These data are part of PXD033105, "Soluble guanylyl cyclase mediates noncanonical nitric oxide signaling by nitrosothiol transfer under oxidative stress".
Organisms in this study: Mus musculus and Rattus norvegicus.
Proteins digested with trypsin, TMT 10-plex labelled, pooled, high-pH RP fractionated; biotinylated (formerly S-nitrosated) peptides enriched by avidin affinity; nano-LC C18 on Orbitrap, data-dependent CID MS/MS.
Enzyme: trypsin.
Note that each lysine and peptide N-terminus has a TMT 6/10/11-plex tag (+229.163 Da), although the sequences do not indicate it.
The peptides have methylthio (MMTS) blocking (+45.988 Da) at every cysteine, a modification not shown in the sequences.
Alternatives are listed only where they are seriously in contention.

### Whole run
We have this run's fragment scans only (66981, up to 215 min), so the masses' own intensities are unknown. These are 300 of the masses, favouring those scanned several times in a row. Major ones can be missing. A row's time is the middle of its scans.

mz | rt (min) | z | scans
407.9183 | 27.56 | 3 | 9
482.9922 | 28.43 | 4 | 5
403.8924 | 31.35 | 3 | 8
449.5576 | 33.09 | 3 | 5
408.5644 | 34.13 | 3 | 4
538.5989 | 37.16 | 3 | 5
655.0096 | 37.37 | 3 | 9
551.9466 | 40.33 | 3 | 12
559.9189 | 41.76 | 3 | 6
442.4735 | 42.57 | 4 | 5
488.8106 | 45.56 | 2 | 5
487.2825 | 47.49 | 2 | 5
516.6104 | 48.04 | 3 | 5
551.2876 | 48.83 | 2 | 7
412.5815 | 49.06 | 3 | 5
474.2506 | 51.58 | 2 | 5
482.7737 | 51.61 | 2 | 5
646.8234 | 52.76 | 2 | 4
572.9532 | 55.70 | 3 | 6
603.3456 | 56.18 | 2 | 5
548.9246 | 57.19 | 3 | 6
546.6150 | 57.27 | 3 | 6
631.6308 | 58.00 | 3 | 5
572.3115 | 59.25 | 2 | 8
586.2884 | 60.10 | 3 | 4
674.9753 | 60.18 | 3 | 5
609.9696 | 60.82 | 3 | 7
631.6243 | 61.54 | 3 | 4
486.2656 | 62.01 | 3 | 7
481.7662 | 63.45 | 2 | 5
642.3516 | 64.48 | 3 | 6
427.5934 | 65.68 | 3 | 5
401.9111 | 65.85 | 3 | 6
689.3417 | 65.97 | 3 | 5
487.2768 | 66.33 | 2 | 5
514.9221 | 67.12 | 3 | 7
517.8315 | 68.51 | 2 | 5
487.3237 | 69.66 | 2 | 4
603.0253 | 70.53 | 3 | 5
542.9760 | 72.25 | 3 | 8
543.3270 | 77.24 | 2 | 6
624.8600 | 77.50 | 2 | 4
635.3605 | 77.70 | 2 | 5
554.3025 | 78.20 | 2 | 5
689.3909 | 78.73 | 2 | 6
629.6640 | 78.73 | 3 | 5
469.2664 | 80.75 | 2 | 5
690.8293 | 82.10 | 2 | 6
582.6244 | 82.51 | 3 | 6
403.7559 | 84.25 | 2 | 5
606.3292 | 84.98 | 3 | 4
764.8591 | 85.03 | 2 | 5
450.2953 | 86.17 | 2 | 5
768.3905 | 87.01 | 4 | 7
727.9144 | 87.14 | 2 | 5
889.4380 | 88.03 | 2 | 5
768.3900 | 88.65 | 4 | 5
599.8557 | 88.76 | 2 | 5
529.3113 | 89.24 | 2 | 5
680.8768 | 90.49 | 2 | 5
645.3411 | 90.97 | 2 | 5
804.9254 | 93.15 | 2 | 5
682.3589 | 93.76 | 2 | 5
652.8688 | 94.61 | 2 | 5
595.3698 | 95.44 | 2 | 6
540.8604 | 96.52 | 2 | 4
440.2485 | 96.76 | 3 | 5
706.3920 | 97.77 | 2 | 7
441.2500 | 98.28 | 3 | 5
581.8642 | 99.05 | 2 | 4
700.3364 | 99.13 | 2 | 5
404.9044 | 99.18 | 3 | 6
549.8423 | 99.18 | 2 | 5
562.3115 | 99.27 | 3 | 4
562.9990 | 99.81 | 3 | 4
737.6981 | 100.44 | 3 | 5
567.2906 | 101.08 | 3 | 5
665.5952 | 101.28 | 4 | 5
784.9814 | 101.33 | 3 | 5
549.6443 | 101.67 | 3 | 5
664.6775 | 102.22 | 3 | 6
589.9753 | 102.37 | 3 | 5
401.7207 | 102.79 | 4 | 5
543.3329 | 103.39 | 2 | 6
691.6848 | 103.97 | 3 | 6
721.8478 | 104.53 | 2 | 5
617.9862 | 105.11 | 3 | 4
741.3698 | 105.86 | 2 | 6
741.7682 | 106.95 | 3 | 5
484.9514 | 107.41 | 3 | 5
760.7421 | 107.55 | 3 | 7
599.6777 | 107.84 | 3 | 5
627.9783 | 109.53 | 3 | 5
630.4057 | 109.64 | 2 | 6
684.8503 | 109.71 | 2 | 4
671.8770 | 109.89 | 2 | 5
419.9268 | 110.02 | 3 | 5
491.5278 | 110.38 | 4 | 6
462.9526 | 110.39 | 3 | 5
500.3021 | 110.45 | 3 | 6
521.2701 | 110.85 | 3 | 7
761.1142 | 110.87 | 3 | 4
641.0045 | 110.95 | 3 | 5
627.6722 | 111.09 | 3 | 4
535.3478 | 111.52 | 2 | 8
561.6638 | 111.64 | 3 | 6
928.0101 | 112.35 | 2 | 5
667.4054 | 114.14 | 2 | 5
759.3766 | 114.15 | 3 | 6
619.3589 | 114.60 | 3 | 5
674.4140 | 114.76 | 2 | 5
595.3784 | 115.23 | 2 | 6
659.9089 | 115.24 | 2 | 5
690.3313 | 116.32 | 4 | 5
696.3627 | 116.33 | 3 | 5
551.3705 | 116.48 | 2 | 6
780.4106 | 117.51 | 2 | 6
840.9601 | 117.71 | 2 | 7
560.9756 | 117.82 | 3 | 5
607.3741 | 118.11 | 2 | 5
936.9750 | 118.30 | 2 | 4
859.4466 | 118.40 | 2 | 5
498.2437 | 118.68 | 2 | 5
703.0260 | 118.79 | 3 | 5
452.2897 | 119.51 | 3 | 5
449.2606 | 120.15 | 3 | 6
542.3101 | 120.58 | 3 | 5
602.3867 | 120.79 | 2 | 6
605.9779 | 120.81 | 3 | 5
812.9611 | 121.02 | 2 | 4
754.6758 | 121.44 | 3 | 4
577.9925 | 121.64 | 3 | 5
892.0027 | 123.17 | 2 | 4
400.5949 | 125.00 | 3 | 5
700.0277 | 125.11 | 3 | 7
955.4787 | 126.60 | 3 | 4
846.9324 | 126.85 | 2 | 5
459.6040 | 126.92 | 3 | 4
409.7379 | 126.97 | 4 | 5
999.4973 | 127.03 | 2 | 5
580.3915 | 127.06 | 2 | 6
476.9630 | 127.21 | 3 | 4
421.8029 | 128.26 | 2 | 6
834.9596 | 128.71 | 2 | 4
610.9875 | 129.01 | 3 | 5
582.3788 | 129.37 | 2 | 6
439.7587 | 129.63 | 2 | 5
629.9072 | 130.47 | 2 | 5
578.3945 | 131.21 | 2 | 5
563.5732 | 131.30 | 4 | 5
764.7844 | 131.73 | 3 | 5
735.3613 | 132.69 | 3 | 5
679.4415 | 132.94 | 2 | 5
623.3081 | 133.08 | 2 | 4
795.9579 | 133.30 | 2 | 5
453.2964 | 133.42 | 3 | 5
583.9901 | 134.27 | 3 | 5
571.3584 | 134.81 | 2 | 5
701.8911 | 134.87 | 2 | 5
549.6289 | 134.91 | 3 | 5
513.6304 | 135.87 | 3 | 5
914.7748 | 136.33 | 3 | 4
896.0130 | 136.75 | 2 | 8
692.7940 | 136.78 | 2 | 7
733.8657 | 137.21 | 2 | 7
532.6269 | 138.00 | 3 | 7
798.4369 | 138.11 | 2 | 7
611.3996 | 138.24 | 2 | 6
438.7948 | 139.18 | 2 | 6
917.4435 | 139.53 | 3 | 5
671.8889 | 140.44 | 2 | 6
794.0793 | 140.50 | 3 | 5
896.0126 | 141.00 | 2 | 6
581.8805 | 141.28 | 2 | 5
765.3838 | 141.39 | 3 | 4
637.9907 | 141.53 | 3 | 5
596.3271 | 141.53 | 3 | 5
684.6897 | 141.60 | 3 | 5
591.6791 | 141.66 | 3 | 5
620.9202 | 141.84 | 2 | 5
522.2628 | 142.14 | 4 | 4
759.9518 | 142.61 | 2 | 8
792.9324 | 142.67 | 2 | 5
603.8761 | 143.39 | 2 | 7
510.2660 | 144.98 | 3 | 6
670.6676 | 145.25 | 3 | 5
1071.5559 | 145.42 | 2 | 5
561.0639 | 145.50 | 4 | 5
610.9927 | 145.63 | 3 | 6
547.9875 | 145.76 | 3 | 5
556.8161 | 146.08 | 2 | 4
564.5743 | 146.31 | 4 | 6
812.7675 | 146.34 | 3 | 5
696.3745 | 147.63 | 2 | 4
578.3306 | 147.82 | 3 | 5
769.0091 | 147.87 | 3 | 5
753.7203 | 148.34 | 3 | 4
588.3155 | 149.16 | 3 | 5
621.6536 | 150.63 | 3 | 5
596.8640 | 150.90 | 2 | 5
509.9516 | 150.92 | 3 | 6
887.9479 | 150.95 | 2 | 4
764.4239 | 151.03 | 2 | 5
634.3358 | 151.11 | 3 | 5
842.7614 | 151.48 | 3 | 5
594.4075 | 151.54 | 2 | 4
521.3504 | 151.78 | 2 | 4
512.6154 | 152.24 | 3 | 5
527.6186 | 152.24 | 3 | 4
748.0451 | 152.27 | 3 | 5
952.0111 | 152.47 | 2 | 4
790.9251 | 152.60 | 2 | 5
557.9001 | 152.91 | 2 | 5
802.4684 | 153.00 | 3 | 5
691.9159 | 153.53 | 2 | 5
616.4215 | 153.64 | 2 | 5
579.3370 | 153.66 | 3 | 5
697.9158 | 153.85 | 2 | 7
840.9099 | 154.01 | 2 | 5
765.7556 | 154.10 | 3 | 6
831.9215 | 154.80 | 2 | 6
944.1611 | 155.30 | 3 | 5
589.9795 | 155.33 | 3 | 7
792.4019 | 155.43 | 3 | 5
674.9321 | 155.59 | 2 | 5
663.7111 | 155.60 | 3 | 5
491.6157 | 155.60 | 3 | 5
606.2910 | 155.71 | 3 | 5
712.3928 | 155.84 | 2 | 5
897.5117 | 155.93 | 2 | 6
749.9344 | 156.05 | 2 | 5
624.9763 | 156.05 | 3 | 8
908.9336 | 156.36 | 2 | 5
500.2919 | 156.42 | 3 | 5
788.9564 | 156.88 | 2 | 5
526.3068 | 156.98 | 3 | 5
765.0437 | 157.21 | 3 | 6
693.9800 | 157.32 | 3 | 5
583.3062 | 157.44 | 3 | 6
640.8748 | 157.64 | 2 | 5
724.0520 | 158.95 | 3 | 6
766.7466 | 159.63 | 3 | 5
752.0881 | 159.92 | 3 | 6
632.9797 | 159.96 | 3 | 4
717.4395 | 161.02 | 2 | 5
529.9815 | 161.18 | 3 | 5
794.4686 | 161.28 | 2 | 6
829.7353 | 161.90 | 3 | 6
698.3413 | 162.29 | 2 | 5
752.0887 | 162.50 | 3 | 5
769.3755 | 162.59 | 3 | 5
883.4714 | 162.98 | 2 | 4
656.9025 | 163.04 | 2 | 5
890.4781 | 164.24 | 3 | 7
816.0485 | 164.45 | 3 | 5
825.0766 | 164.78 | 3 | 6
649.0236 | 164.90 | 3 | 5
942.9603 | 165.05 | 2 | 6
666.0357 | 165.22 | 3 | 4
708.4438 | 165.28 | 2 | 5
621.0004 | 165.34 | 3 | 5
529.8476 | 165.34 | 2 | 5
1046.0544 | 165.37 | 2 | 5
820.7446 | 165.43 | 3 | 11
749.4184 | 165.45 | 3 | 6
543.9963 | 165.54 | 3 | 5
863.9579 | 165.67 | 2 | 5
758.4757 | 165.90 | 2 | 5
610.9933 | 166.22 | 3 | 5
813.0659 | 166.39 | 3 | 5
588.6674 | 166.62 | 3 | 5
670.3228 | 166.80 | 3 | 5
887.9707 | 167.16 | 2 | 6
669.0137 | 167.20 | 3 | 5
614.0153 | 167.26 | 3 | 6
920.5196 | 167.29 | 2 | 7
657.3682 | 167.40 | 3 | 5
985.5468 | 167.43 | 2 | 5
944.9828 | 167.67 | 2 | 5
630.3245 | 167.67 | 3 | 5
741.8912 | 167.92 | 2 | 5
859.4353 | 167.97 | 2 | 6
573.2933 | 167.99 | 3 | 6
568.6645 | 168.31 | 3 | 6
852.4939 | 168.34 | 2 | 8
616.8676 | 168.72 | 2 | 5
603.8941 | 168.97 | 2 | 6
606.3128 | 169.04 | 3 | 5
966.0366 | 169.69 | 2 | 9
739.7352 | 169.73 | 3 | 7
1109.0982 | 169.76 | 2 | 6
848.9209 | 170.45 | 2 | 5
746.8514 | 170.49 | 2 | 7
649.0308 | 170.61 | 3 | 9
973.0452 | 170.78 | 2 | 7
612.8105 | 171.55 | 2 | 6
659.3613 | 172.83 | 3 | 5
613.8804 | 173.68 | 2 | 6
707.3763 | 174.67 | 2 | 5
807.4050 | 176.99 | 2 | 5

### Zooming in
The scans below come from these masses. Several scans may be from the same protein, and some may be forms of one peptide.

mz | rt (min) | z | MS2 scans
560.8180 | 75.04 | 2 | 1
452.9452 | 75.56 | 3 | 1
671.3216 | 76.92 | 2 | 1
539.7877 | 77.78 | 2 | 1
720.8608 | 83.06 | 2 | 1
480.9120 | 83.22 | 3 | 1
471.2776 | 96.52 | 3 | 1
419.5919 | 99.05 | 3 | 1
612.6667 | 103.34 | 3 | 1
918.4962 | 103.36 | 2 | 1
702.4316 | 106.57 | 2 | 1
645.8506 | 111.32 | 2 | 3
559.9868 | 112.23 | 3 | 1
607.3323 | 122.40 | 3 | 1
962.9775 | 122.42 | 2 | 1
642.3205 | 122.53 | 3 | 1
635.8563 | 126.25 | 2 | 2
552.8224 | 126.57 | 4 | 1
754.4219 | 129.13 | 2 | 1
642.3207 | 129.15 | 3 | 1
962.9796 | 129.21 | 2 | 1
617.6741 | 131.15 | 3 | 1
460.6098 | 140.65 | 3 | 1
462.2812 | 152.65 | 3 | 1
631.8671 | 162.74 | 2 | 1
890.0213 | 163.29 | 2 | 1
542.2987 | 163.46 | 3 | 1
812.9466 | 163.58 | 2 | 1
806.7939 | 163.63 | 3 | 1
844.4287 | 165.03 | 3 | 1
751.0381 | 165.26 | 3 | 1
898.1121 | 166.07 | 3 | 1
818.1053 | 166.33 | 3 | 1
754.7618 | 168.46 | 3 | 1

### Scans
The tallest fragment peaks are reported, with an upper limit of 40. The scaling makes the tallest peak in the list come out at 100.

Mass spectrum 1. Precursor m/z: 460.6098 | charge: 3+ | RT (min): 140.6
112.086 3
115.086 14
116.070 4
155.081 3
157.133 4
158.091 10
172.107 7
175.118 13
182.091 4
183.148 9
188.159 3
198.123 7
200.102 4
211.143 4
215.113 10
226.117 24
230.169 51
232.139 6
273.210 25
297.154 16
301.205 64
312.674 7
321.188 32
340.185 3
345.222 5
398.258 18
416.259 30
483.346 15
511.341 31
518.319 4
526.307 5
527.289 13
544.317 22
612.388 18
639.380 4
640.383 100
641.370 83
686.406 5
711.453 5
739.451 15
Shortlist:
#1 APLEVPQALGR: almost certain
Source protein: Chondroitin sulfate proteoglycan 4 (Cspg4, Q00657, Rattus norvegicus)
Peak annotations: 112.086 immonium R-NH3; 158.091 y1-NH3; 172.107 internal-QA-CO; 175.118 y1; 183.148 internal-PL-CO; 198.123 internal-PQ-CO; 200.102 internal-QA; 211.143 internal-PL; 215.113 y2-NH3; 226.117 internal-PQ; 230.169 tag ion; 232.139 y2; 273.210 a1; 297.154 internal-PQA; 301.205 b1; 312.674 y6-NH3++; 321.188 y6++; 340.185 internal-PLE; 345.222 y3; 398.258 b2; 416.259 y4; 483.346 a3; 511.341 b3; 527.289 y5-NH3; 544.317 y5; 612.388 a4; 640.383 b4; 641.370 y6; 711.453 a5; 739.451 b5

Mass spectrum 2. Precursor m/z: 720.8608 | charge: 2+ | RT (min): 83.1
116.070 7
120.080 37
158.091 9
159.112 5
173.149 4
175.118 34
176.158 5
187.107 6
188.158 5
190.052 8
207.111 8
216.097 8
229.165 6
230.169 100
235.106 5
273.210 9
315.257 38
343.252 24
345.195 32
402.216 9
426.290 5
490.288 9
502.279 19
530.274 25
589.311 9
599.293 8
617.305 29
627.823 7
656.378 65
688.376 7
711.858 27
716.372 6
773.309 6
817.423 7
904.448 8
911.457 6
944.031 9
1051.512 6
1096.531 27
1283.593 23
Shortlist:
#1 DGQSVTSFSQR: almost certain
Source protein: Chondroitin sulfate proteoglycan 4 (Cspg4, Q00657, Rattus norvegicus)
Peak annotations: 120.080 immonium F; 158.091 y1-NH3; 159.112 internal-SV-CO; 175.118 y1; 187.107 internal-SV; 207.111 internal-SF-CO; 216.097 internal-QS; 230.169 tag ion; 235.106 internal-SF; 345.195 b1; 402.216 b2; 502.279 a3; 530.274 b3; 589.311 a4; 599.293 b4-H2O; 617.305 b4; 688.376 a5; 711.858 prec-H2O++; 716.372 b5; 817.423 b6; 904.448 b7; 911.457 y8; 1051.512 b8; 1096.531 y10

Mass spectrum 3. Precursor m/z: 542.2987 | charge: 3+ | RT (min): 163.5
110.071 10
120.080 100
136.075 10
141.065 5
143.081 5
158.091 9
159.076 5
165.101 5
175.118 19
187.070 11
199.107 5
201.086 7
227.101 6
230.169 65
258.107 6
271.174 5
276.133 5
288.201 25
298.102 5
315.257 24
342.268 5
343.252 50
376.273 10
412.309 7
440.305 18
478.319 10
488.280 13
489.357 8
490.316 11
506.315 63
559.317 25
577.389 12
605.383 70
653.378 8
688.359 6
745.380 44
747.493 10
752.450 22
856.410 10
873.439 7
Shortlist:
#1 IYVFQGEAAEIR: almost certain
Source protein: Chondroitin sulfate proteoglycan 4 (Cspg4, Q00657, Rattus norvegicus)
Peak annotations: 120.080 immonium F; 136.075 immonium Y; 143.081 internal-AA; 158.091 y1-NH3; 159.076 internal-GE-CO; 175.118 y1; 187.070 internal-GE; 201.086 internal-EA; 230.169 tag ion; 258.107 internal-GEA; 271.174 y2-NH3; 276.133 internal-FQ; 288.201 y2; 315.257 a1; 343.252 b1; 478.319 a2; 488.280 y4; 506.315 b2; 559.317 y5; 577.389 a3; 605.383 b3; 688.359 y6; 745.380 y7; 752.450 b4; 856.410 y8-NH3; 873.439 y8

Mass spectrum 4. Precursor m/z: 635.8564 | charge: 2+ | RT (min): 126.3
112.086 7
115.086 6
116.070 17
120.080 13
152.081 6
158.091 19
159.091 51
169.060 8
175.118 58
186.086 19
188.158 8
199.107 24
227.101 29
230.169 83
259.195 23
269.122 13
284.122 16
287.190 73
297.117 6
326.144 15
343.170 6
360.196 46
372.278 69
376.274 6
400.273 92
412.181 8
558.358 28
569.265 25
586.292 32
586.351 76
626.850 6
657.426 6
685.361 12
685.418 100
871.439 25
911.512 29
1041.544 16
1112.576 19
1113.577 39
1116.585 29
Shortlist:
#1 GLWVPEGQR: almost certain
Source protein: Chondroitin sulfate proteoglycan 4 (Cspg4, Q00657, Rattus norvegicus)
Peak annotations: 112.086 immonium R-NH3; 158.091 y1-NH3; 159.091 immonium W; 175.118 y1; 186.086 internal-GQ; 199.107 internal-PE-CO; 227.101 internal-PE; 230.169 tag ion; 259.195 a1; 284.122 internal-PEG; 287.190 b1; 343.170 y3-NH3; 360.196 y3; 372.278 a2; 400.273 b2; 412.181 internal-PEGQ; 558.358 a3; 569.265 y5-NH3; 586.292 y5; 586.351 b3; 626.850 prec-H2O++; 657.426 a4; 685.361 y6; 685.418 b4; 871.439 y7; 911.512 b6

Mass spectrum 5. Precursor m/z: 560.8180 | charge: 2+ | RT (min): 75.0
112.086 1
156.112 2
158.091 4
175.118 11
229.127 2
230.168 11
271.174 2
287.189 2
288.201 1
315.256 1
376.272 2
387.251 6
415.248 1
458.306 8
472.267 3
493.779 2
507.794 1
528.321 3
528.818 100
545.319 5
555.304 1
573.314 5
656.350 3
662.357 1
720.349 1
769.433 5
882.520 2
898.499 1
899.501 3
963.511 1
Shortlist:
#1 GQGTM(ox)LLR: almost certain
Source protein: Chondroitin sulfate proteoglycan 4 (Cspg4, Q00657, Rattus norvegicus)
Peak annotations: 112.086 immonium R-NH3; 158.091 y1-NH3; 175.118 y1; 230.168 tag ion; 271.174 y2-NH3; 287.189 b1; 288.201 y2; 387.251 a2; 415.248 b2; 472.267 b3; 528.818 prec-CH4SO++; 545.319 a4; 555.304 b4-H2O; 573.314 b4; 656.350 b5-CH4SO; 720.349 b5; 769.433 b6-CH4SO; 882.520 b7-CH4SO

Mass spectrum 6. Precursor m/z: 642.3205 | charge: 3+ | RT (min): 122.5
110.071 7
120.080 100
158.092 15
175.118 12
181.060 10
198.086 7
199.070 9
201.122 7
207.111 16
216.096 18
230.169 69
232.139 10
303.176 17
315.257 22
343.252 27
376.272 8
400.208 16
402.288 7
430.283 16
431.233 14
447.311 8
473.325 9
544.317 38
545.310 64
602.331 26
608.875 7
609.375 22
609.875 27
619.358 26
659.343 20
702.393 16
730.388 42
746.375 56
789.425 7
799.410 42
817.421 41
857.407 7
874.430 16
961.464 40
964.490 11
Shortlist:
#1 LSDGQSFSQSDLQAGR: almost certain
Source protein: Chondroitin sulfate proteoglycan 4 (Cspg4, Q00657, Rattus norvegicus)
Peak annotations: 120.080 immonium F; 158.092 y1-NH3; 175.118 y1; 198.086 internal-QS-H2O; 216.096 internal-QS; 230.169 tag ion; 232.139 y2; 303.176 y3; 315.257 a1; 343.252 b1; 402.288 a2; 430.283 b2; 431.233 y4; 544.317 y5; 545.310 b3; 602.331 b4; 659.343 y6; 702.393 a5; 730.388 b5; 746.375 y7; 789.425 a6; 799.410 b6-H2O; 817.421 b6; 857.407 y8-NH3; 874.430 y8; 961.464 y9; 964.490 b7

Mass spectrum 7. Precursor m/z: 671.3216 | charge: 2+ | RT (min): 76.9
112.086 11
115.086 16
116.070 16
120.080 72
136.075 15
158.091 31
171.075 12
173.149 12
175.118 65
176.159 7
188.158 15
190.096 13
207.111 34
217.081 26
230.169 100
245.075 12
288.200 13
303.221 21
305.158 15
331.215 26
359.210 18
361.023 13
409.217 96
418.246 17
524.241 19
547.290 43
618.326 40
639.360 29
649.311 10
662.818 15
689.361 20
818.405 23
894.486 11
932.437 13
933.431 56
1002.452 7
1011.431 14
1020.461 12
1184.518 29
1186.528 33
Shortlist:
#1 TSEAAEDSFR: almost certain
Source protein: Chondroitin sulfate proteoglycan 4 (Cspg4, Q00657, Rattus norvegicus)
Peak annotations: 112.086 immonium R-NH3; 120.080 immonium F; 158.091 y1-NH3; 175.118 y1; 217.081 internal-SE; 230.169 tag ion; 245.075 internal-ED; 303.221 a1; 305.158 y2-NH3; 331.215 b1; 409.217 y3; 418.246 b2; 524.241 y4; 547.290 b3; 618.326 b4; 689.361 b5; 818.405 b6; 933.431 b7; 1002.452 b8-H2O; 1011.431 y9; 1020.461 b8

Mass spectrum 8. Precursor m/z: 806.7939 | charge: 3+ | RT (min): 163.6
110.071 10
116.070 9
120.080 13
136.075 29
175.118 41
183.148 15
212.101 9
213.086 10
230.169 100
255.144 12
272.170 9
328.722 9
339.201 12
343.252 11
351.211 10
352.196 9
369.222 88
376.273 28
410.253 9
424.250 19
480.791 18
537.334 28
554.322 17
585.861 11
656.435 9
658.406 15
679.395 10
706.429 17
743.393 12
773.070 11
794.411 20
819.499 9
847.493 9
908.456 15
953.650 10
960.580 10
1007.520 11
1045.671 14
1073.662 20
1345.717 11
Shortlist:
#1 RGQIYILPIQVNPVNDPPR: almost certain
Source protein: Chondroitin sulfate proteoglycan 4 (Cspg4, Q00657, Rattus norvegicus)
Peak annotations: 136.075 immonium Y; 175.118 y1; 212.101 internal-NP; 213.086 internal-DP; 230.169 tag ion; 255.144 y2-NH3; 272.170 y2; 339.201 internal-PIQ; 351.211 y3-H2O; 352.196 y3-NH3; 369.222 y3; 424.250 b5++; 480.791 b6++; 537.334 b7++; 554.322 b3-NH3; 585.861 b8++; 706.429 b10++; 794.411 y7; 819.499 a5; 847.493 b5; 908.456 y8; 960.580 b6; 1007.520 y9; 1045.671 a7; 1073.662 b7; 1345.717 y12

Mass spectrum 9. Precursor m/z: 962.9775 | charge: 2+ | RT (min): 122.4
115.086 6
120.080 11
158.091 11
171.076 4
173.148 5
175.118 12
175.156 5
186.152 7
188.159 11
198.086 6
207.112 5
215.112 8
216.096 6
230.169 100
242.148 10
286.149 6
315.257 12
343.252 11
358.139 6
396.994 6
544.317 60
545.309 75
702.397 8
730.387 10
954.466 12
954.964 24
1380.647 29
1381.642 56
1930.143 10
Same neutral mass as scan 6, at another charge and at about the same time. The peaks in common include that scan's b1, b3, b5, y1 and y5.
Shortlist:
#1 LSDGQSFSQSDLQAGR: highly likely
Source protein: Chondroitin sulfate proteoglycan 4 (Cspg4, Q00657, Rattus norvegicus)
Peak annotations: 120.080 immonium F; 158.091 y1-NH3; 175.118 y1; 198.086 internal-QS-H2O; 215.112 y2-NH3; 216.096 internal-QS; 230.169 tag ion; 242.148 internal-LQ; 286.149 y3-NH3; 315.257 a1; 343.252 b1; 544.317 y5; 545.309 b3; 702.397 a5; 730.387 b5; 954.466 prec-NH3++; 954.964 prec-NH3++ isotope; 1380.647 y13; 1381.642 b11

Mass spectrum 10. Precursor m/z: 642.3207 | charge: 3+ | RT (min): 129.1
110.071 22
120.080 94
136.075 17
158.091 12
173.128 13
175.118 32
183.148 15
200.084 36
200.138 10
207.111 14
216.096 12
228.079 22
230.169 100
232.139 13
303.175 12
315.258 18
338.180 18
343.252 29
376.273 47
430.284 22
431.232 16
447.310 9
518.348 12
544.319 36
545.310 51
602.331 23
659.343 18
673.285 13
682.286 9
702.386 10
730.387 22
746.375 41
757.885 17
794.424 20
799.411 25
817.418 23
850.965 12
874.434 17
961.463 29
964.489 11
The same neutral mass as scan 9, at another charge, but 7 min later. Shared peaks include that scan's b1, b3, b5, y1 and y5.
Shortlist:
#1 LSDGQSFSQSDLQAGR: almost certain
Source protein: Chondroitin sulfate proteoglycan 4 (Cspg4, Q00657, Rattus norvegicus)
Peak annotations: 120.080 immonium F; 158.091 y1-NH3; 175.118 y1; 216.096 internal-QS; 230.169 tag ion; 232.139 y2; 303.175 y3; 315.258 a1; 343.252 b1; 430.284 b2; 431.232 y4; 544.319 y5; 545.310 b3; 602.331 b4; 659.343 y6; 730.387 b5; 746.375 y7; 799.411 b6-H2O; 817.418 b6; 874.434 y8; 961.463 y9; 964.489 b7

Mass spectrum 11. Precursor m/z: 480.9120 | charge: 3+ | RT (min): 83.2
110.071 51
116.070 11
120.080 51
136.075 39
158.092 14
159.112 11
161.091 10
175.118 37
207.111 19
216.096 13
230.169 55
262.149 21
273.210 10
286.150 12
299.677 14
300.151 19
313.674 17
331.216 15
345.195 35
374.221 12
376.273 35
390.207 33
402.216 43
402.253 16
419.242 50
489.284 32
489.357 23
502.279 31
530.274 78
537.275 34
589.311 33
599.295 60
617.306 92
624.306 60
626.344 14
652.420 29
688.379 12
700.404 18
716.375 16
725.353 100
Same neutral mass as scan 2, at another charge and at about the same time. The peaks in common include scan 2's b1, b2, b3, b4, b5 and y1.
Shortlist:
#1 DGQSVTSFSQR: almost certain
Source protein: Chondroitin sulfate proteoglycan 4 (Cspg4, Q00657, Rattus norvegicus)
Peak annotations: 120.080 immonium F; 158.092 y1-NH3; 175.118 y1; 216.096 internal-QS; 230.169 tag ion; 286.150 y2-NH3; 345.195 b1; 374.221 a2; 390.207 y3; 402.216 b2; 502.279 a3; 530.274 b3; 537.275 y4; 589.311 a4; 599.295 b4-H2O; 617.306 b4; 624.306 y5; 688.379 a5; 716.375 b5; 725.353 y6

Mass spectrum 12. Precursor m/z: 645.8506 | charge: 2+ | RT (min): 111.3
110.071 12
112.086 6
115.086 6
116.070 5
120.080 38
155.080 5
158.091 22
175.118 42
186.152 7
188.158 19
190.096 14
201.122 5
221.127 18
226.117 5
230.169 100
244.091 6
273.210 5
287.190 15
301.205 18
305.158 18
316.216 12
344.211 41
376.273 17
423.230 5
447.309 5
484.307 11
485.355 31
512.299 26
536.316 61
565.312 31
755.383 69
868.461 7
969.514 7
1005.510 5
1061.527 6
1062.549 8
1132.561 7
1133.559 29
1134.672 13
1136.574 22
Shortlist:
#1 GGPAQDLTFR: almost certain
Source protein: Chondroitin sulfate proteoglycan 4 (Cspg4, Q00657, Rattus norvegicus)
Peak annotations: 112.086 immonium R-NH3; 120.080 immonium F; 155.080 internal-GP; 158.091 y1-NH3; 175.118 y1; 226.117 internal-GPA; 230.169 tag ion; 244.091 internal-QD; 287.190 b1; 305.158 y2-NH3; 316.216 a2; 344.211 b2; 423.230 y3; 484.307 a4; 512.299 b4; 536.316 y4; 755.383 b6; 868.461 b7; 969.514 b8

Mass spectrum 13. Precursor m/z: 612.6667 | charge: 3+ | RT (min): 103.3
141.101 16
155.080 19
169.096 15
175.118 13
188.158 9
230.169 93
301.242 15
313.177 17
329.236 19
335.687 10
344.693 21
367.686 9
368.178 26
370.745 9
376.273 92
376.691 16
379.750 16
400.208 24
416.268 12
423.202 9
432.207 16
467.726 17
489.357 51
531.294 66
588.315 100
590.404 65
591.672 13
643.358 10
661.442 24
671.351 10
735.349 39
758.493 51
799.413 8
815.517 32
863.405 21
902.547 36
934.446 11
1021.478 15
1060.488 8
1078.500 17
Shortlist:
#1 VSDGM(ox)QASGPATLK: almost certain
Source protein: Chondroitin sulfate proteoglycan 4 (Cspg4, Q00657, Rattus norvegicus)
Peak annotations: 141.101 internal-PA-CO; 155.080 internal-GP; 169.096 internal-PA; 230.169 tag ion; 301.242 a1; 329.236 b1; 370.745 y5-H2O++; 376.273 y1; 379.750 y5++; 416.268 b2; 489.357 y2; 531.294 b3; 588.315 b4; 590.404 y3; 661.442 y4; 671.351 b5-CH4SO; 735.349 b5; 758.493 y5; 799.413 b6-CH4SO; 815.517 y6; 863.405 b6; 902.547 y7; 934.446 b7; 1021.478 b8; 1060.488 b9-H2O; 1078.500 b9

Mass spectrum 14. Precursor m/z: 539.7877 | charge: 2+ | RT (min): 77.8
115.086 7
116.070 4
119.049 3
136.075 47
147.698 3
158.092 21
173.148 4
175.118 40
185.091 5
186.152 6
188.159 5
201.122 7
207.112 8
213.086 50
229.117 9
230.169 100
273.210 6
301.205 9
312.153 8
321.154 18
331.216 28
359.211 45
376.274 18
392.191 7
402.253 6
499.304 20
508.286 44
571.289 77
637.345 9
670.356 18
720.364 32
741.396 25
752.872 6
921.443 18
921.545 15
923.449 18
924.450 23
Shortlist:
#1 EPDVAYR: almost certain
Source protein: Chondroitin sulfate proteoglycan 4 (Cspg4, Q00657, Rattus norvegicus) (or a close relative)
Peak annotations: 136.075 immonium Y; 158.092 y1-NH3; 175.118 y1; 185.091 internal-PD-CO; 213.086 internal-PD; 230.169 tag ion; 312.153 internal-PDV; 321.154 y2-NH3; 331.216 a1; 359.211 b1; 392.191 y3-NH3; 508.286 y4; 571.289 b3; 670.356 b4; 720.364 y6; 741.396 b5

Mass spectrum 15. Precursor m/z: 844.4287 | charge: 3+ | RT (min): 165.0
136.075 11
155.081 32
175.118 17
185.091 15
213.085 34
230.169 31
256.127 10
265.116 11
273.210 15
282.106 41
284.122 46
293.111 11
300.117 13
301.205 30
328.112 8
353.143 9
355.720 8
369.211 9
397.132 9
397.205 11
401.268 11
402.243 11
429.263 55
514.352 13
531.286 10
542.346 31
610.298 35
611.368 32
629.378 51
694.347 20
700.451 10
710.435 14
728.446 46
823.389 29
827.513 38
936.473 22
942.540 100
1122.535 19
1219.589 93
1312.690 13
Shortlist:
#1 AQLSVVDPDSAPGEIEYEVQR: almost certain
Source protein: Chondroitin sulfate proteoglycan 4 (Cspg4, Q00657, Rattus norvegicus)
Peak annotations: 136.075 immonium Y; 155.081 internal-PG; 175.118 y1; 185.091 internal-DP-CO; 213.085 internal-DP; 230.169 tag ion; 256.127 internal-SAP; 265.116 internal-EY-CO; 273.210 a1; 282.106 internal-PDS-H2O; 284.122 internal-PGE; 293.111 internal-EY; 300.117 internal-PDS; 301.205 b1; 328.112 internal-DPD; 397.205 internal-PGEI; 401.268 a2; 402.243 y3; 429.263 b2; 514.352 a3; 531.286 y4; 542.346 b3; 610.298 y10++; 611.368 b4-H2O; 629.378 b4; 694.347 y5; 700.451 a5; 710.435 b5-H2O; 728.446 b5; 823.389 y6; 827.513 b6; 936.473 y7; 942.540 b7; 1122.535 y9; 1219.589 y10; 1312.690 b11

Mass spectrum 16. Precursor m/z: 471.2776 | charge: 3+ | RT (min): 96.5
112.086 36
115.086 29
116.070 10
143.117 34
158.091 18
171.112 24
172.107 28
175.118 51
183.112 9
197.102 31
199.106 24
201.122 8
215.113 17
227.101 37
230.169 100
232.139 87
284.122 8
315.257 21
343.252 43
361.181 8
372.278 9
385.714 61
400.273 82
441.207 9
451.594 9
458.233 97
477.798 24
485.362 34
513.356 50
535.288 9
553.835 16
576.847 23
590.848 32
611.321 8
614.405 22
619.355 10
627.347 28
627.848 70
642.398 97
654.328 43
Shortlist:
#1 LGLEVGRPEGR: almost certain
Source protein: Chondroitin sulfate proteoglycan 4 (Cspg4, Q00657, Rattus norvegicus)
Peak annotations: 112.086 immonium R-NH3; 143.117 internal-GL-CO; 158.091 y1-NH3; 171.112 internal-GL; 175.118 y1; 199.106 internal-PE-CO; 215.113 y2-NH3; 227.101 internal-PE; 230.169 tag ion; 232.139 y2; 284.122 internal-PEG; 315.257 a1; 343.252 b1; 361.181 y3; 372.278 a2; 385.714 y7++; 400.273 b2; 441.207 y4-NH3; 458.233 y4; 477.798 b7++; 485.362 a3; 513.356 b3; 535.288 y10++; 590.848 b9++; 614.405 a4; 619.355 b10++; 642.398 b4; 654.328 y6-NH3

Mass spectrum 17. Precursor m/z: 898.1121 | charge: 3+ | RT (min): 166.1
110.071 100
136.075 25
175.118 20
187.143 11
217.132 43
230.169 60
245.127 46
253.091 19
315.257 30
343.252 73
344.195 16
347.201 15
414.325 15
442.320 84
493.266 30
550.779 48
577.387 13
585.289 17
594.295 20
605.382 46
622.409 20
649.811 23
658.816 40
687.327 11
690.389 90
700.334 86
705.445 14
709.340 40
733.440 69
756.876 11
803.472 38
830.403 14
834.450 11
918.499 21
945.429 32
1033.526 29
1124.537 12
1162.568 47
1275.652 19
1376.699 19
Shortlist:
#1 LVYQHDDSETIEDDIPFVATR: almost certain
Source protein: Chondroitin sulfate proteoglycan 4 (Cspg4, Q00657, Rattus norvegicus)
Peak annotations: 110.071 immonium H; 136.075 immonium Y; 175.118 y1; 217.132 internal-PF-CO; 230.169 tag ion; 245.127 internal-PF; 253.091 internal-HD; 315.257 a1; 343.252 b1; 344.195 internal-PFV; 347.201 y3; 414.325 a2; 442.320 b2; 493.266 b6++; 550.779 b7++; 577.387 a3; 585.289 b8-H2O++; 594.295 b8++; 605.382 b3; 649.811 b9-H2O++; 658.816 b9++; 690.389 y6; 700.334 b10-H2O++; 705.445 a4; 709.340 b10++; 733.440 b4; 756.876 b11-H2O++; 803.472 y7; 830.403 b12++; 918.499 y8; 945.429 b14++; 1033.526 y9; 1162.568 y10; 1275.652 y11; 1376.699 y12

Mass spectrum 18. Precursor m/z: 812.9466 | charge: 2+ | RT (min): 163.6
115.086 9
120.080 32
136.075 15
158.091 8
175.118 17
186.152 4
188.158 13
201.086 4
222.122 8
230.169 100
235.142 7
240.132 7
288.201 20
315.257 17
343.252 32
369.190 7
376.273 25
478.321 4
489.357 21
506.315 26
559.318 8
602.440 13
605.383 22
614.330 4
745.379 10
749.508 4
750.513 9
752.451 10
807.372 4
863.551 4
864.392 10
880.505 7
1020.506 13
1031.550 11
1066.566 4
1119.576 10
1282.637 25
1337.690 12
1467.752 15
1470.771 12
The same neutral mass as scan 3, at another charge and at about the same time. Recurring here: scan 3's b1, b2, b3, b4, y1, y2, y5 and y7.
Shortlist:
#1 IYVFQGEAAEIR: almost certain
Source protein: Chondroitin sulfate proteoglycan 4 (Cspg4, Q00657, Rattus norvegicus)
Peak annotations: 120.080 immonium F; 136.075 immonium Y; 158.091 y1-NH3; 175.118 y1; 201.086 internal-EA; 230.169 tag ion; 288.201 y2; 315.257 a1; 343.252 b1; 478.321 a2; 506.315 b2; 559.318 y5; 605.383 b3; 745.379 y7; 752.451 b4; 880.505 b5; 1020.506 y9; 1066.566 b7; 1119.576 y10; 1282.637 y11; 1337.690 b10

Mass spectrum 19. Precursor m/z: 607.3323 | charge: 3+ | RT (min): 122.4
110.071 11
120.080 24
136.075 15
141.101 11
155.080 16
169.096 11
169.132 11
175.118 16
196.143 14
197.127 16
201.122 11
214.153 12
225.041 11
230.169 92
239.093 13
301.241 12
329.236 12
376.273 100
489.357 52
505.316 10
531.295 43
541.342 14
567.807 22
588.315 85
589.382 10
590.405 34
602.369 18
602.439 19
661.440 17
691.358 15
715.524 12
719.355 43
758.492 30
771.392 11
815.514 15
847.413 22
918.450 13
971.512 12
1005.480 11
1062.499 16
Compared with scan 13, this peptide measures about 16.00 Da lighter. Shared peaks include scan 13's b3, b4, y1, y2, y3, y4, y5 and y6. Shifted by that mass: that scan's b5 to 719.355, b6 to 847.413, b7 to 918.450, b8 to 1005.480, b9 to 1062.499.
Shortlist:
#1 VSDGMQASGPATLK: almost certain
Source protein: Chondroitin sulfate proteoglycan 4 (Cspg4, Q00657, Rattus norvegicus)
Peak annotations: 141.101 internal-PA-CO; 155.080 internal-GP; 169.096 internal-PA; 230.169 tag ion; 301.241 a1; 329.236 b1; 376.273 y1; 489.357 y2; 531.295 b3; 588.315 b4; 590.405 y3; 661.440 y4; 691.358 a5; 719.355 b5; 758.492 y5; 815.514 y6; 847.413 b6; 918.450 b7; 1005.480 b8; 1062.499 b9

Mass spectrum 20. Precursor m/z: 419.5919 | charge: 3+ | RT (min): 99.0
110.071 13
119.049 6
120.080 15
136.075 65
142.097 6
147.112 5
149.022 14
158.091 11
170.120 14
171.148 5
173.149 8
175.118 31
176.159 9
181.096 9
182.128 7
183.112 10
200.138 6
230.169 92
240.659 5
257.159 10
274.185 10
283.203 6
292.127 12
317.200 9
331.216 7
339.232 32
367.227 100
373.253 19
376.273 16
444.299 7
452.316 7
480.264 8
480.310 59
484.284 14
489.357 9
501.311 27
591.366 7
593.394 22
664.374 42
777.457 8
Shortlist:
#1 HLLYQVVR: almost certain
Source protein: Chondroitin sulfate proteoglycan 4 (Cspg4, Q00657, Rattus norvegicus)
Peak annotations: 110.071 immonium H; 136.075 immonium Y; 158.091 y1-NH3; 175.118 y1; 230.169 tag ion; 240.659 b2++; 257.159 y2-NH3; 274.185 y2; 292.127 internal-YQ; 339.232 a1; 367.227 b1; 373.253 y3; 452.316 a2; 480.310 b2; 484.284 y4-NH3; 501.311 y4; 593.394 b3; 664.374 y5; 777.457 y6

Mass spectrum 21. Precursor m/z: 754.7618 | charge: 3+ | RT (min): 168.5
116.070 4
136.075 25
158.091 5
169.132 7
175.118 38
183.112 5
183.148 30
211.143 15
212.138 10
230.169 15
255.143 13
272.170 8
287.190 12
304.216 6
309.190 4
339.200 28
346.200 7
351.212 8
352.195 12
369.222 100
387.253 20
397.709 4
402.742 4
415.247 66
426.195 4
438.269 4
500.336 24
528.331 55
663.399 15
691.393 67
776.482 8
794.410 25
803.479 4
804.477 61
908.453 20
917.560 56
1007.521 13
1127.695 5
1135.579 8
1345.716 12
Compared with scan 8, the neutral mass is about 156.10 Da lighter. Shared peaks include that scan's y1, y2, y3, y7, y8, y9 and y12. Shifted by that mass: scan 8's b5 to 691.393 (b4 here), b6 to 804.477 (b5 here), b7 to 917.560 (b6 here).
Shortlist:
#1 GQIYILPIQVNPVNDPPR: almost certain
Source protein: Chondroitin sulfate proteoglycan 4 (Cspg4, Q00657, Rattus norvegicus)
Peak annotations: 136.075 immonium Y; 158.091 y1-NH3; 175.118 y1; 183.148 internal-LP-CO; 211.143 internal-LP; 230.169 tag ion; 255.143 y2-NH3; 272.170 y2; 287.190 b1; 339.200 internal-PIQ; 351.212 y3-H2O; 352.195 y3-NH3; 369.222 y3; 387.253 a2; 397.709 y7++; 415.247 b2; 426.195 internal-PVND; 438.269 internal-PIQV; 500.336 a3; 528.331 b3; 663.399 a4; 691.393 b4; 776.482 a5; 794.410 y7; 804.477 b5; 908.453 y8; 917.560 b6; 1007.521 y9; 1127.695 b8; 1135.579 y10; 1345.716 y12

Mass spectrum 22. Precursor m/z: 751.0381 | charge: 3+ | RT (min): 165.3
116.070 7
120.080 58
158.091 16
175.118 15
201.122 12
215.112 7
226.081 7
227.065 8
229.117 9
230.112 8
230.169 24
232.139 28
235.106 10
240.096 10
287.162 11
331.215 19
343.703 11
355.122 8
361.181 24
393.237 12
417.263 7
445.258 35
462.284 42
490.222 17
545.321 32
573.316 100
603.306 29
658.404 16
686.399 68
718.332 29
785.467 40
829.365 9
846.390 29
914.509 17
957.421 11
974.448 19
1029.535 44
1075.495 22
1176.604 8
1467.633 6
Shortlist:
#1 TNQLVEDFTQQDLEEGR: almost certain
Source protein: Chondroitin sulfate proteoglycan 4 (Cspg4, Q00657, Rattus norvegicus)
Peak annotations: 120.080 immonium F; 158.091 y1-NH3; 175.118 y1; 201.122 internal-VE-CO; 215.112 y2-NH3; 229.117 internal-VE; 230.112 internal-TQ; 230.169 tag ion; 232.139 y2; 331.215 b1; 361.181 y3; 417.263 a2; 445.258 b2; 490.222 y4; 545.321 a3; 573.316 b3; 603.306 y5; 658.404 a4; 686.399 b4; 718.332 y6; 785.467 b5; 829.365 y7-NH3; 846.390 y7; 914.509 b6; 957.421 y8-NH3; 974.448 y8; 1029.535 b7; 1075.495 y9; 1176.604 b8

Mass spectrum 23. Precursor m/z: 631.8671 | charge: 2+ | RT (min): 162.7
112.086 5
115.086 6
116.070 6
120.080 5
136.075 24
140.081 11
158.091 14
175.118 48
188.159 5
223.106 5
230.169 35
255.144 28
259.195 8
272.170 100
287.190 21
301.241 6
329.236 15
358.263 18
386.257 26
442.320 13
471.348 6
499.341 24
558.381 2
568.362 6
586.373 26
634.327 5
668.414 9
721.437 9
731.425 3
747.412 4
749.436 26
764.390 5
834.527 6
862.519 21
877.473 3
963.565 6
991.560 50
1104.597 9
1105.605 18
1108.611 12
Shortlist:
#1 GVLSYLEPR: almost certain
Source protein: Chondroitin sulfate proteoglycan 4 (Cspg4, Q00657, Rattus norvegicus)
Peak annotations: 112.086 immonium R-NH3; 136.075 immonium Y; 158.091 y1-NH3; 175.118 y1; 230.169 tag ion; 255.144 y2-NH3; 259.195 a1; 272.170 y2; 287.190 b1; 358.263 a2; 386.257 b2; 471.348 a3; 499.341 b3; 558.381 a4; 568.362 b4-H2O; 586.373 b4; 721.437 a5; 731.425 b5-H2O; 749.436 b5; 764.390 y6; 834.527 a6; 862.519 b6; 877.473 y7; 963.565 a7; 991.560 b7

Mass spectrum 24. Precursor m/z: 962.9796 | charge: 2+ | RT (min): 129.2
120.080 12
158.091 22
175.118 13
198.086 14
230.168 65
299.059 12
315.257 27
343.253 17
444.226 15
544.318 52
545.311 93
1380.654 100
The same precursor as scan 9, but 7 min later. Shared peaks include that scan's b1, b3, y1, y5 and y13.
Shortlist:
#1 LSDGQSFSQSDLQAGR: highly likely
Source protein: Chondroitin sulfate proteoglycan 4 (Cspg4, Q00657, Rattus norvegicus)
Peak annotations: 120.080 immonium F; 158.091 y1-NH3; 175.118 y1; 230.168 tag ion; 315.257 a1; 343.253 b1; 544.318 y5; 545.311 b3; 1380.654 y13

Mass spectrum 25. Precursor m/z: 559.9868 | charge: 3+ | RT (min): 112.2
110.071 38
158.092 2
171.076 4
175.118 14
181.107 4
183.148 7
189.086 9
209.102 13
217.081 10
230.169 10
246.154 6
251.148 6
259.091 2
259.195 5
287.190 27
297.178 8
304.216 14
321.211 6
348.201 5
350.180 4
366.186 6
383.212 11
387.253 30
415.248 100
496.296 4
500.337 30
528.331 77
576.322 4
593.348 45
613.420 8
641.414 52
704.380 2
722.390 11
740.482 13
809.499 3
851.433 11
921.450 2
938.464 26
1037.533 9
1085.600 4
Shortlist:
#1 GQLLVSEEPLHAR: almost certain
Source protein: Chondroitin sulfate proteoglycan 4 (Cspg4, Q00657, Rattus norvegicus)
Peak annotations: 110.071 immonium H; 158.092 y1-NH3; 175.118 y1; 181.107 internal-HA-CO; 189.086 internal-SE-CO; 209.102 internal-HA; 217.081 internal-SE; 230.169 tag ion; 246.154 y2; 251.148 internal-LH; 259.091 internal-EE; 259.195 a1; 287.190 b1; 297.178 y5++; 348.201 internal-PLH; 366.186 y3-NH3; 383.212 y3; 387.253 a2; 415.248 b2; 496.296 y4; 500.337 a3; 528.331 b3; 576.322 y5-NH3; 593.348 y5; 613.420 a4; 641.414 b4; 704.380 y6-H2O; 722.390 y6; 740.482 b5; 809.499 b6-H2O; 851.433 y7; 938.464 y8; 1037.533 y9; 1085.600 b8

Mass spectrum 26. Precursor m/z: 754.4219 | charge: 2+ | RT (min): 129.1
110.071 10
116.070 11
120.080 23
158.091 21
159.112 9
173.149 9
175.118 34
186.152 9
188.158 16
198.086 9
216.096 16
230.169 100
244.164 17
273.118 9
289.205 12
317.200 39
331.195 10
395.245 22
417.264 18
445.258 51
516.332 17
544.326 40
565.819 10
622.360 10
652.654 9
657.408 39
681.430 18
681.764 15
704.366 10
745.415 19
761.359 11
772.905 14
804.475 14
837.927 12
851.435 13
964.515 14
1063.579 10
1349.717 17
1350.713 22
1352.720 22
Shortlist:
#1 SQVLFSVSQGAR: almost certain
Source protein: Chondroitin sulfate proteoglycan 4 (Cspg4, Q00657, Rattus norvegicus)
Peak annotations: 120.080 immonium F; 158.091 y1-NH3; 175.118 y1; 198.086 internal-SQ-H2O; 216.096 internal-SQ; 230.169 tag ion; 273.118 internal-SQG; 289.205 a1; 317.200 b1; 417.264 a2; 445.258 b2; 516.332 a3; 544.326 b3; 657.408 b4; 704.366 y7; 745.415 prec-H2O++; 804.475 b5; 851.435 y8; 964.515 y9; 1063.579 y10

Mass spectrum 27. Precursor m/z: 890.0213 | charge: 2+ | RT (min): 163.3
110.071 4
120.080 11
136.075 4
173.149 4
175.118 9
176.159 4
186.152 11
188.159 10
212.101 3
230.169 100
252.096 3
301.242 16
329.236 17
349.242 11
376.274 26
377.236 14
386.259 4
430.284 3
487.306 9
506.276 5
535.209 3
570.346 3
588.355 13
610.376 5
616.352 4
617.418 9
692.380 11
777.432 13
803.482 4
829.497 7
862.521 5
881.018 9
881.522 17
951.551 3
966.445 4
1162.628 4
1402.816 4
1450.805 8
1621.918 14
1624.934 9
Shortlist:
#1 VTGTLQFGELQK: almost certain
Source protein: Chondroitin sulfate proteoglycan 4 (Cspg4, Q00657, Rattus norvegicus)
Peak annotations: 120.080 immonium F; 230.169 tag ion; 301.242 a1; 329.236 b1; 376.274 y1; 430.284 b2; 487.306 b3; 570.346 b4-H2O; 588.355 b4; 617.418 y3; 803.482 y5; 829.497 b6; 881.018 prec-H2O++; 881.522 prec-H2O++ isotope; 1162.628 b9; 1450.805 y11

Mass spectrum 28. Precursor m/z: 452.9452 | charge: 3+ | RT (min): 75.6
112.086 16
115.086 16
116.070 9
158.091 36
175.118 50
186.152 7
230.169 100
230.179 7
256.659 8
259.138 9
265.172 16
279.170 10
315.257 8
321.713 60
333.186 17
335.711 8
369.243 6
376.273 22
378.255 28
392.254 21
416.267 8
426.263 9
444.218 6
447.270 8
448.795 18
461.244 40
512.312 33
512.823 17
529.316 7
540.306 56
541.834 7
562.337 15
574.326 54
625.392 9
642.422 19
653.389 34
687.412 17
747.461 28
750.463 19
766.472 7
Shortlist:
#1 RGNLLLQGTR: almost certain
Source protein: Chondroitin sulfate proteoglycan 4 (Cspg4, Q00657, Rattus norvegicus)
Peak annotations: 112.086 immonium R-NH3; 158.091 y1-NH3; 175.118 y1; 230.169 tag ion; 259.138 y2-NH3; 279.170 b3++; 333.186 y3; 335.711 b4++; 392.254 b5++; 426.263 b2-NH3; 444.218 y4-NH3; 447.270 prec-NH3+++; 448.795 b6++; 461.244 y4; 512.823 b7++; 540.306 b3-NH3; 574.326 y5; 653.389 b4-NH3; 687.412 y6; 766.472 b5-NH3

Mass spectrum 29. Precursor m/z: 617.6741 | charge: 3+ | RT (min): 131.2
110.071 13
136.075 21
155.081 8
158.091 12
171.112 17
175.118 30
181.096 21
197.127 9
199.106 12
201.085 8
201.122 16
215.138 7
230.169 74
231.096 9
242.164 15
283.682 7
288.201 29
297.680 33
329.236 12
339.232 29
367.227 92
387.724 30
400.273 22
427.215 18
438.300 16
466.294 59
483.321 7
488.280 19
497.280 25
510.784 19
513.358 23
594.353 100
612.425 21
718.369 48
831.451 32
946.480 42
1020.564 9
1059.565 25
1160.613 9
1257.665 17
Shortlist:
#1 HVQPTLDLTEAELR: almost certain
Source protein: Chondroitin sulfate proteoglycan 4 (Cspg4, Q00657, Rattus norvegicus)
Peak annotations: 110.071 immonium H; 158.091 y1-NH3; 171.112 internal-PT-CO; 175.118 y1; 181.096 internal-PT-H2O; 197.127 internal-TL-H2O; 199.106 internal-PT; 201.085 internal-EA; 215.138 internal-TL; 230.169 tag ion; 231.096 internal-TE; 288.201 y2; 297.680 b3++; 339.232 a1; 367.227 b1; 387.724 b5-H2O++; 427.215 internal-PTLD; 438.300 a2; 466.294 b2; 488.280 y4; 510.784 b7++; 594.353 b3; 718.369 y6; 831.451 y7; 946.480 y8; 1020.564 b7; 1059.565 y9; 1160.613 y10; 1257.665 y11

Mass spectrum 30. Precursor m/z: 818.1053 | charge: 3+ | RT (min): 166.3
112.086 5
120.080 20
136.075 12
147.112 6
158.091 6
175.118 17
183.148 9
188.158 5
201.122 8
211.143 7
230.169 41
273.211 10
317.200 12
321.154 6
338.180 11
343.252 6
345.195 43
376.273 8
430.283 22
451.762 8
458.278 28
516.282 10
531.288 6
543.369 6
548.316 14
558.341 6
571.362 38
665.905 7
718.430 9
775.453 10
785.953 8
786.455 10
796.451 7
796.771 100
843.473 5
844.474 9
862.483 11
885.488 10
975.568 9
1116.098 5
Shortlist:
#1 DLLFGSIVAM(ox)EEPTRPIYR: almost certain
Source protein: Chondroitin sulfate proteoglycan 4 (Cspg4, Q00657, Rattus norvegicus)
Peak annotations: 112.086 immonium R-NH3; 120.080 immonium F; 136.075 immonium Y; 158.091 y1-NH3; 175.118 y1; 183.148 internal-PI-CO; 201.122 internal-SI; 211.143 internal-PI; 230.169 tag ion; 317.200 a1; 321.154 y2-NH3; 338.180 y2; 345.195 b1; 430.283 a2; 451.762 y7++; 458.278 b2; 516.282 y8++; 531.288 y4-NH3; 543.369 a3; 548.316 y4; 571.362 b3; 718.430 b4; 775.453 b5; 796.771 prec-CH4SO+++; 844.474 b6-H2O; 862.483 b6; 885.488 y7-NH3; 975.568 b7

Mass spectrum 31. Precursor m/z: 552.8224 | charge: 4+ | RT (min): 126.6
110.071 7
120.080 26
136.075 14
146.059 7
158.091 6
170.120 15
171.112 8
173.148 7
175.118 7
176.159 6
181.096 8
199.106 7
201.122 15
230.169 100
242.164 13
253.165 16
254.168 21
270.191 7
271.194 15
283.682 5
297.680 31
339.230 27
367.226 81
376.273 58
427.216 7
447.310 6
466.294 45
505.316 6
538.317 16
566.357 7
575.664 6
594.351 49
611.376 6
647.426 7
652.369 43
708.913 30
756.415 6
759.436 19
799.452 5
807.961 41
Compared with scan 29, this peptide measures about 357.26 Da heavier. Shared peaks include scan 29's b1, b2, b3 and b3++.
Shortlist:
#1 HVQPTLDLTEAELRK: almost certain
Source protein: Chondroitin sulfate proteoglycan 4 (Cspg4, Q00657, Rattus norvegicus)
Peak annotations: 110.071 immonium H; 171.112 internal-PT-CO; 181.096 internal-PT-H2O; 199.106 internal-PT; 230.169 tag ion; 270.191 internal-LR; 297.680 b3++; 339.230 a1; 367.226 b1; 376.273 y1; 427.216 internal-PTLD; 466.294 b2; 538.317 y7++; 566.357 a3; 594.351 b3; 652.369 y9++; 708.913 y10++; 759.436 y11++; 799.452 y12-NH3++; 807.961 y12++

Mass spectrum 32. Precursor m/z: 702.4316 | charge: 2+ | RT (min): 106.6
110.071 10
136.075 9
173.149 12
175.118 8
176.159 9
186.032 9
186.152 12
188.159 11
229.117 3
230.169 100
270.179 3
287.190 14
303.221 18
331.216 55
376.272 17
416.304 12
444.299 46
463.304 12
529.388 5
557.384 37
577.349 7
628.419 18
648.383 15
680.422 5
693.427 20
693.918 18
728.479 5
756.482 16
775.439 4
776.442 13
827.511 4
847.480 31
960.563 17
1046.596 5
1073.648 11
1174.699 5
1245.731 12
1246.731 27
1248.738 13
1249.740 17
Shortlist:
#1 TLLAQANSK: almost certain
Source protein: Laminin subunit beta-1 (Lamb1, P02469, Mus musculus)
Peak annotations: 230.169 tag ion; 303.221 a1; 331.216 b1; 376.272 y1; 416.304 a2; 444.299 b2; 463.304 y2; 529.388 a3; 557.384 b3; 577.349 y3; 628.419 b4; 648.383 y4; 693.427 prec-H2O++; 693.918 prec-NH3++; 728.479 a5; 756.482 b5; 776.442 y5; 827.511 b6; 847.480 y6; 960.563 y7; 1073.648 y8

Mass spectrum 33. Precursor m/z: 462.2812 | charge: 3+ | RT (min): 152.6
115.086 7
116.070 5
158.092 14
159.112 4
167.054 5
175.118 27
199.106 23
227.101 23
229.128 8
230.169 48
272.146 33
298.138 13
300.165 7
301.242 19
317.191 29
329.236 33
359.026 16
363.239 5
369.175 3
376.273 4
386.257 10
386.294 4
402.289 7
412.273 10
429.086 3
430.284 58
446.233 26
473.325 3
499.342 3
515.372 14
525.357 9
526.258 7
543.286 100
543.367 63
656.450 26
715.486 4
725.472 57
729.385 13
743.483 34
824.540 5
Shortlist:
#1 VTLLSVPEAAR: almost certain
Source protein: Chondroitin sulfate proteoglycan 4 (Cspg4, Q00657, Rattus norvegicus)
Peak annotations: 158.092 y1-NH3; 175.118 y1; 199.106 internal-PE-CO; 227.101 internal-PE; 229.128 y2-NH3; 230.169 tag ion; 272.146 y5++; 298.138 internal-PEA; 300.165 y3-NH3; 301.242 a1; 317.191 y3; 329.236 b1; 369.175 internal-PEAA; 402.289 a2; 412.273 b2-H2O; 430.284 b2; 446.233 y4; 515.372 a3; 525.357 b3-H2O; 526.258 y5-NH3; 543.286 y5; 543.367 b3; 656.450 b4; 715.486 a5; 725.472 b5-H2O; 729.385 y7; 743.483 b5; 824.540 b6-H2O

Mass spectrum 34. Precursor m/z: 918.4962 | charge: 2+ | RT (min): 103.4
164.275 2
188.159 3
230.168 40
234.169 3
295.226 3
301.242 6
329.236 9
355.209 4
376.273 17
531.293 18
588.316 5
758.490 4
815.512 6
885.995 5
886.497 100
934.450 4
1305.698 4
Same neutral mass as scan 13, at another charge and at about the same time. Recurring here: that scan's b1, b3, b4, b7, y1, y5 and y6.
Shortlist:
#1 VSDGM(ox)QASGPATLK: almost certain
Source protein: Chondroitin sulfate proteoglycan 4 (Cspg4, Q00657, Rattus norvegicus)
Peak annotations: 230.168 tag ion; 301.242 a1; 329.236 b1; 376.273 y1; 531.293 b3; 588.316 b4; 758.490 y5; 815.512 y6; 886.497 prec-CH4SO++; 934.450 b7; 1305.698 y11

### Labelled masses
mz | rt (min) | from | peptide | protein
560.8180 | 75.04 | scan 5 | GQGTM(ox)LLR | Cspg4
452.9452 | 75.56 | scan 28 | RGNLLLQGTR | Cspg4
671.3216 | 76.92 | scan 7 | TSEAAEDSFR | Cspg4
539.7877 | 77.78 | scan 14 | EPDVAYR | Cspg4 (or a close relative)
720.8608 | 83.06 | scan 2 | DGQSVTSFSQR | Cspg4
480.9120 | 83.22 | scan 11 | DGQSVTSFSQR | Cspg4
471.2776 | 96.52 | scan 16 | LGLEVGRPEGR | Cspg4
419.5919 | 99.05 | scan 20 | HLLYQVVR | Cspg4
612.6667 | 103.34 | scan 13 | VSDGM(ox)QASGPATLK | Cspg4
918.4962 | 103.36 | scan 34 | VSDGM(ox)QASGPATLK | Cspg4
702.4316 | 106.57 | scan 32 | TLLAQANSK | Lamb1
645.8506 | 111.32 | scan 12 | GGPAQDLTFR | Cspg4
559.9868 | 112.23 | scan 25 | GQLLVSEEPLHAR | Cspg4
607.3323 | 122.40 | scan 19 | VSDGMQASGPATLK | Cspg4
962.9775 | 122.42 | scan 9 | LSDGQSFSQSDLQAGR | Cspg4
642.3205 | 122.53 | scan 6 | LSDGQSFSQSDLQAGR | Cspg4
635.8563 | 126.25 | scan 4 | GLWVPEGQR | Cspg4
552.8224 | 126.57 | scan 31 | HVQPTLDLTEAELRK | Cspg4
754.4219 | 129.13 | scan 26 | SQVLFSVSQGAR | Cspg4
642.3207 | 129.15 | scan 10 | LSDGQSFSQSDLQAGR | Cspg4
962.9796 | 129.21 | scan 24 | LSDGQSFSQSDLQAGR | Cspg4
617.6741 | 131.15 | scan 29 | HVQPTLDLTEAELR | Cspg4
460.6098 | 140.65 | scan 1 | APLEVPQALGR | Cspg4
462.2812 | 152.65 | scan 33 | VTLLSVPEAAR | Cspg4
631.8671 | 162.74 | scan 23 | GVLSYLEPR | Cspg4
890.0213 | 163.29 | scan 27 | VTGTLQFGELQK | Cspg4
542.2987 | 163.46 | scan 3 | IYVFQGEAAEIR | Cspg4
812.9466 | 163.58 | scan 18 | IYVFQGEAAEIR | Cspg4
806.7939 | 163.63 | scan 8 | RGQIYILPIQVNPVNDPPR | Cspg4
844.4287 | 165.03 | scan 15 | AQLSVVDPDSAPGEIEYEVQR | Cspg4
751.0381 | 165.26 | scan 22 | TNQLVEDFTQQDLEEGR | Cspg4
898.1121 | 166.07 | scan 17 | LVYQHDDSETIEDDIPFVATR | Cspg4
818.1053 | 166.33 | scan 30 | DLLFGSIVAM(ox)EEPTRPIYR | Cspg4
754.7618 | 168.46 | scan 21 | GQIYILPIQVNPVNDPPR | Cspg4

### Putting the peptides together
- Scans 1, 2, 3, 4, 5, 6, 7, 8, 9, 10, 11, 12, 13, 14, 15, 16, 17, 18, 19, 20, 21, 22, 23, 24, 25, 26, 27, 28, 29, 30, 31, 33 and 34: 26 peptides of Chondroitin sulfate proteoglycan 4 (Cspg4, Q00657, Rattus norvegicus). These scans cover residues 268-275, 312-320, 452-478, 537-555, 633-656, 704-715, 835-860, 869-878, 974-994, 1066-1084, 1184-1194, 1251-1262, 1621-1628, 1716-1724, 1762-1774, 1858-1878, 1952-1962, 1978-1984, 2110-2137 and 2177-2187 of its 2326 residues. 1 of the peptides could also come from a close relative.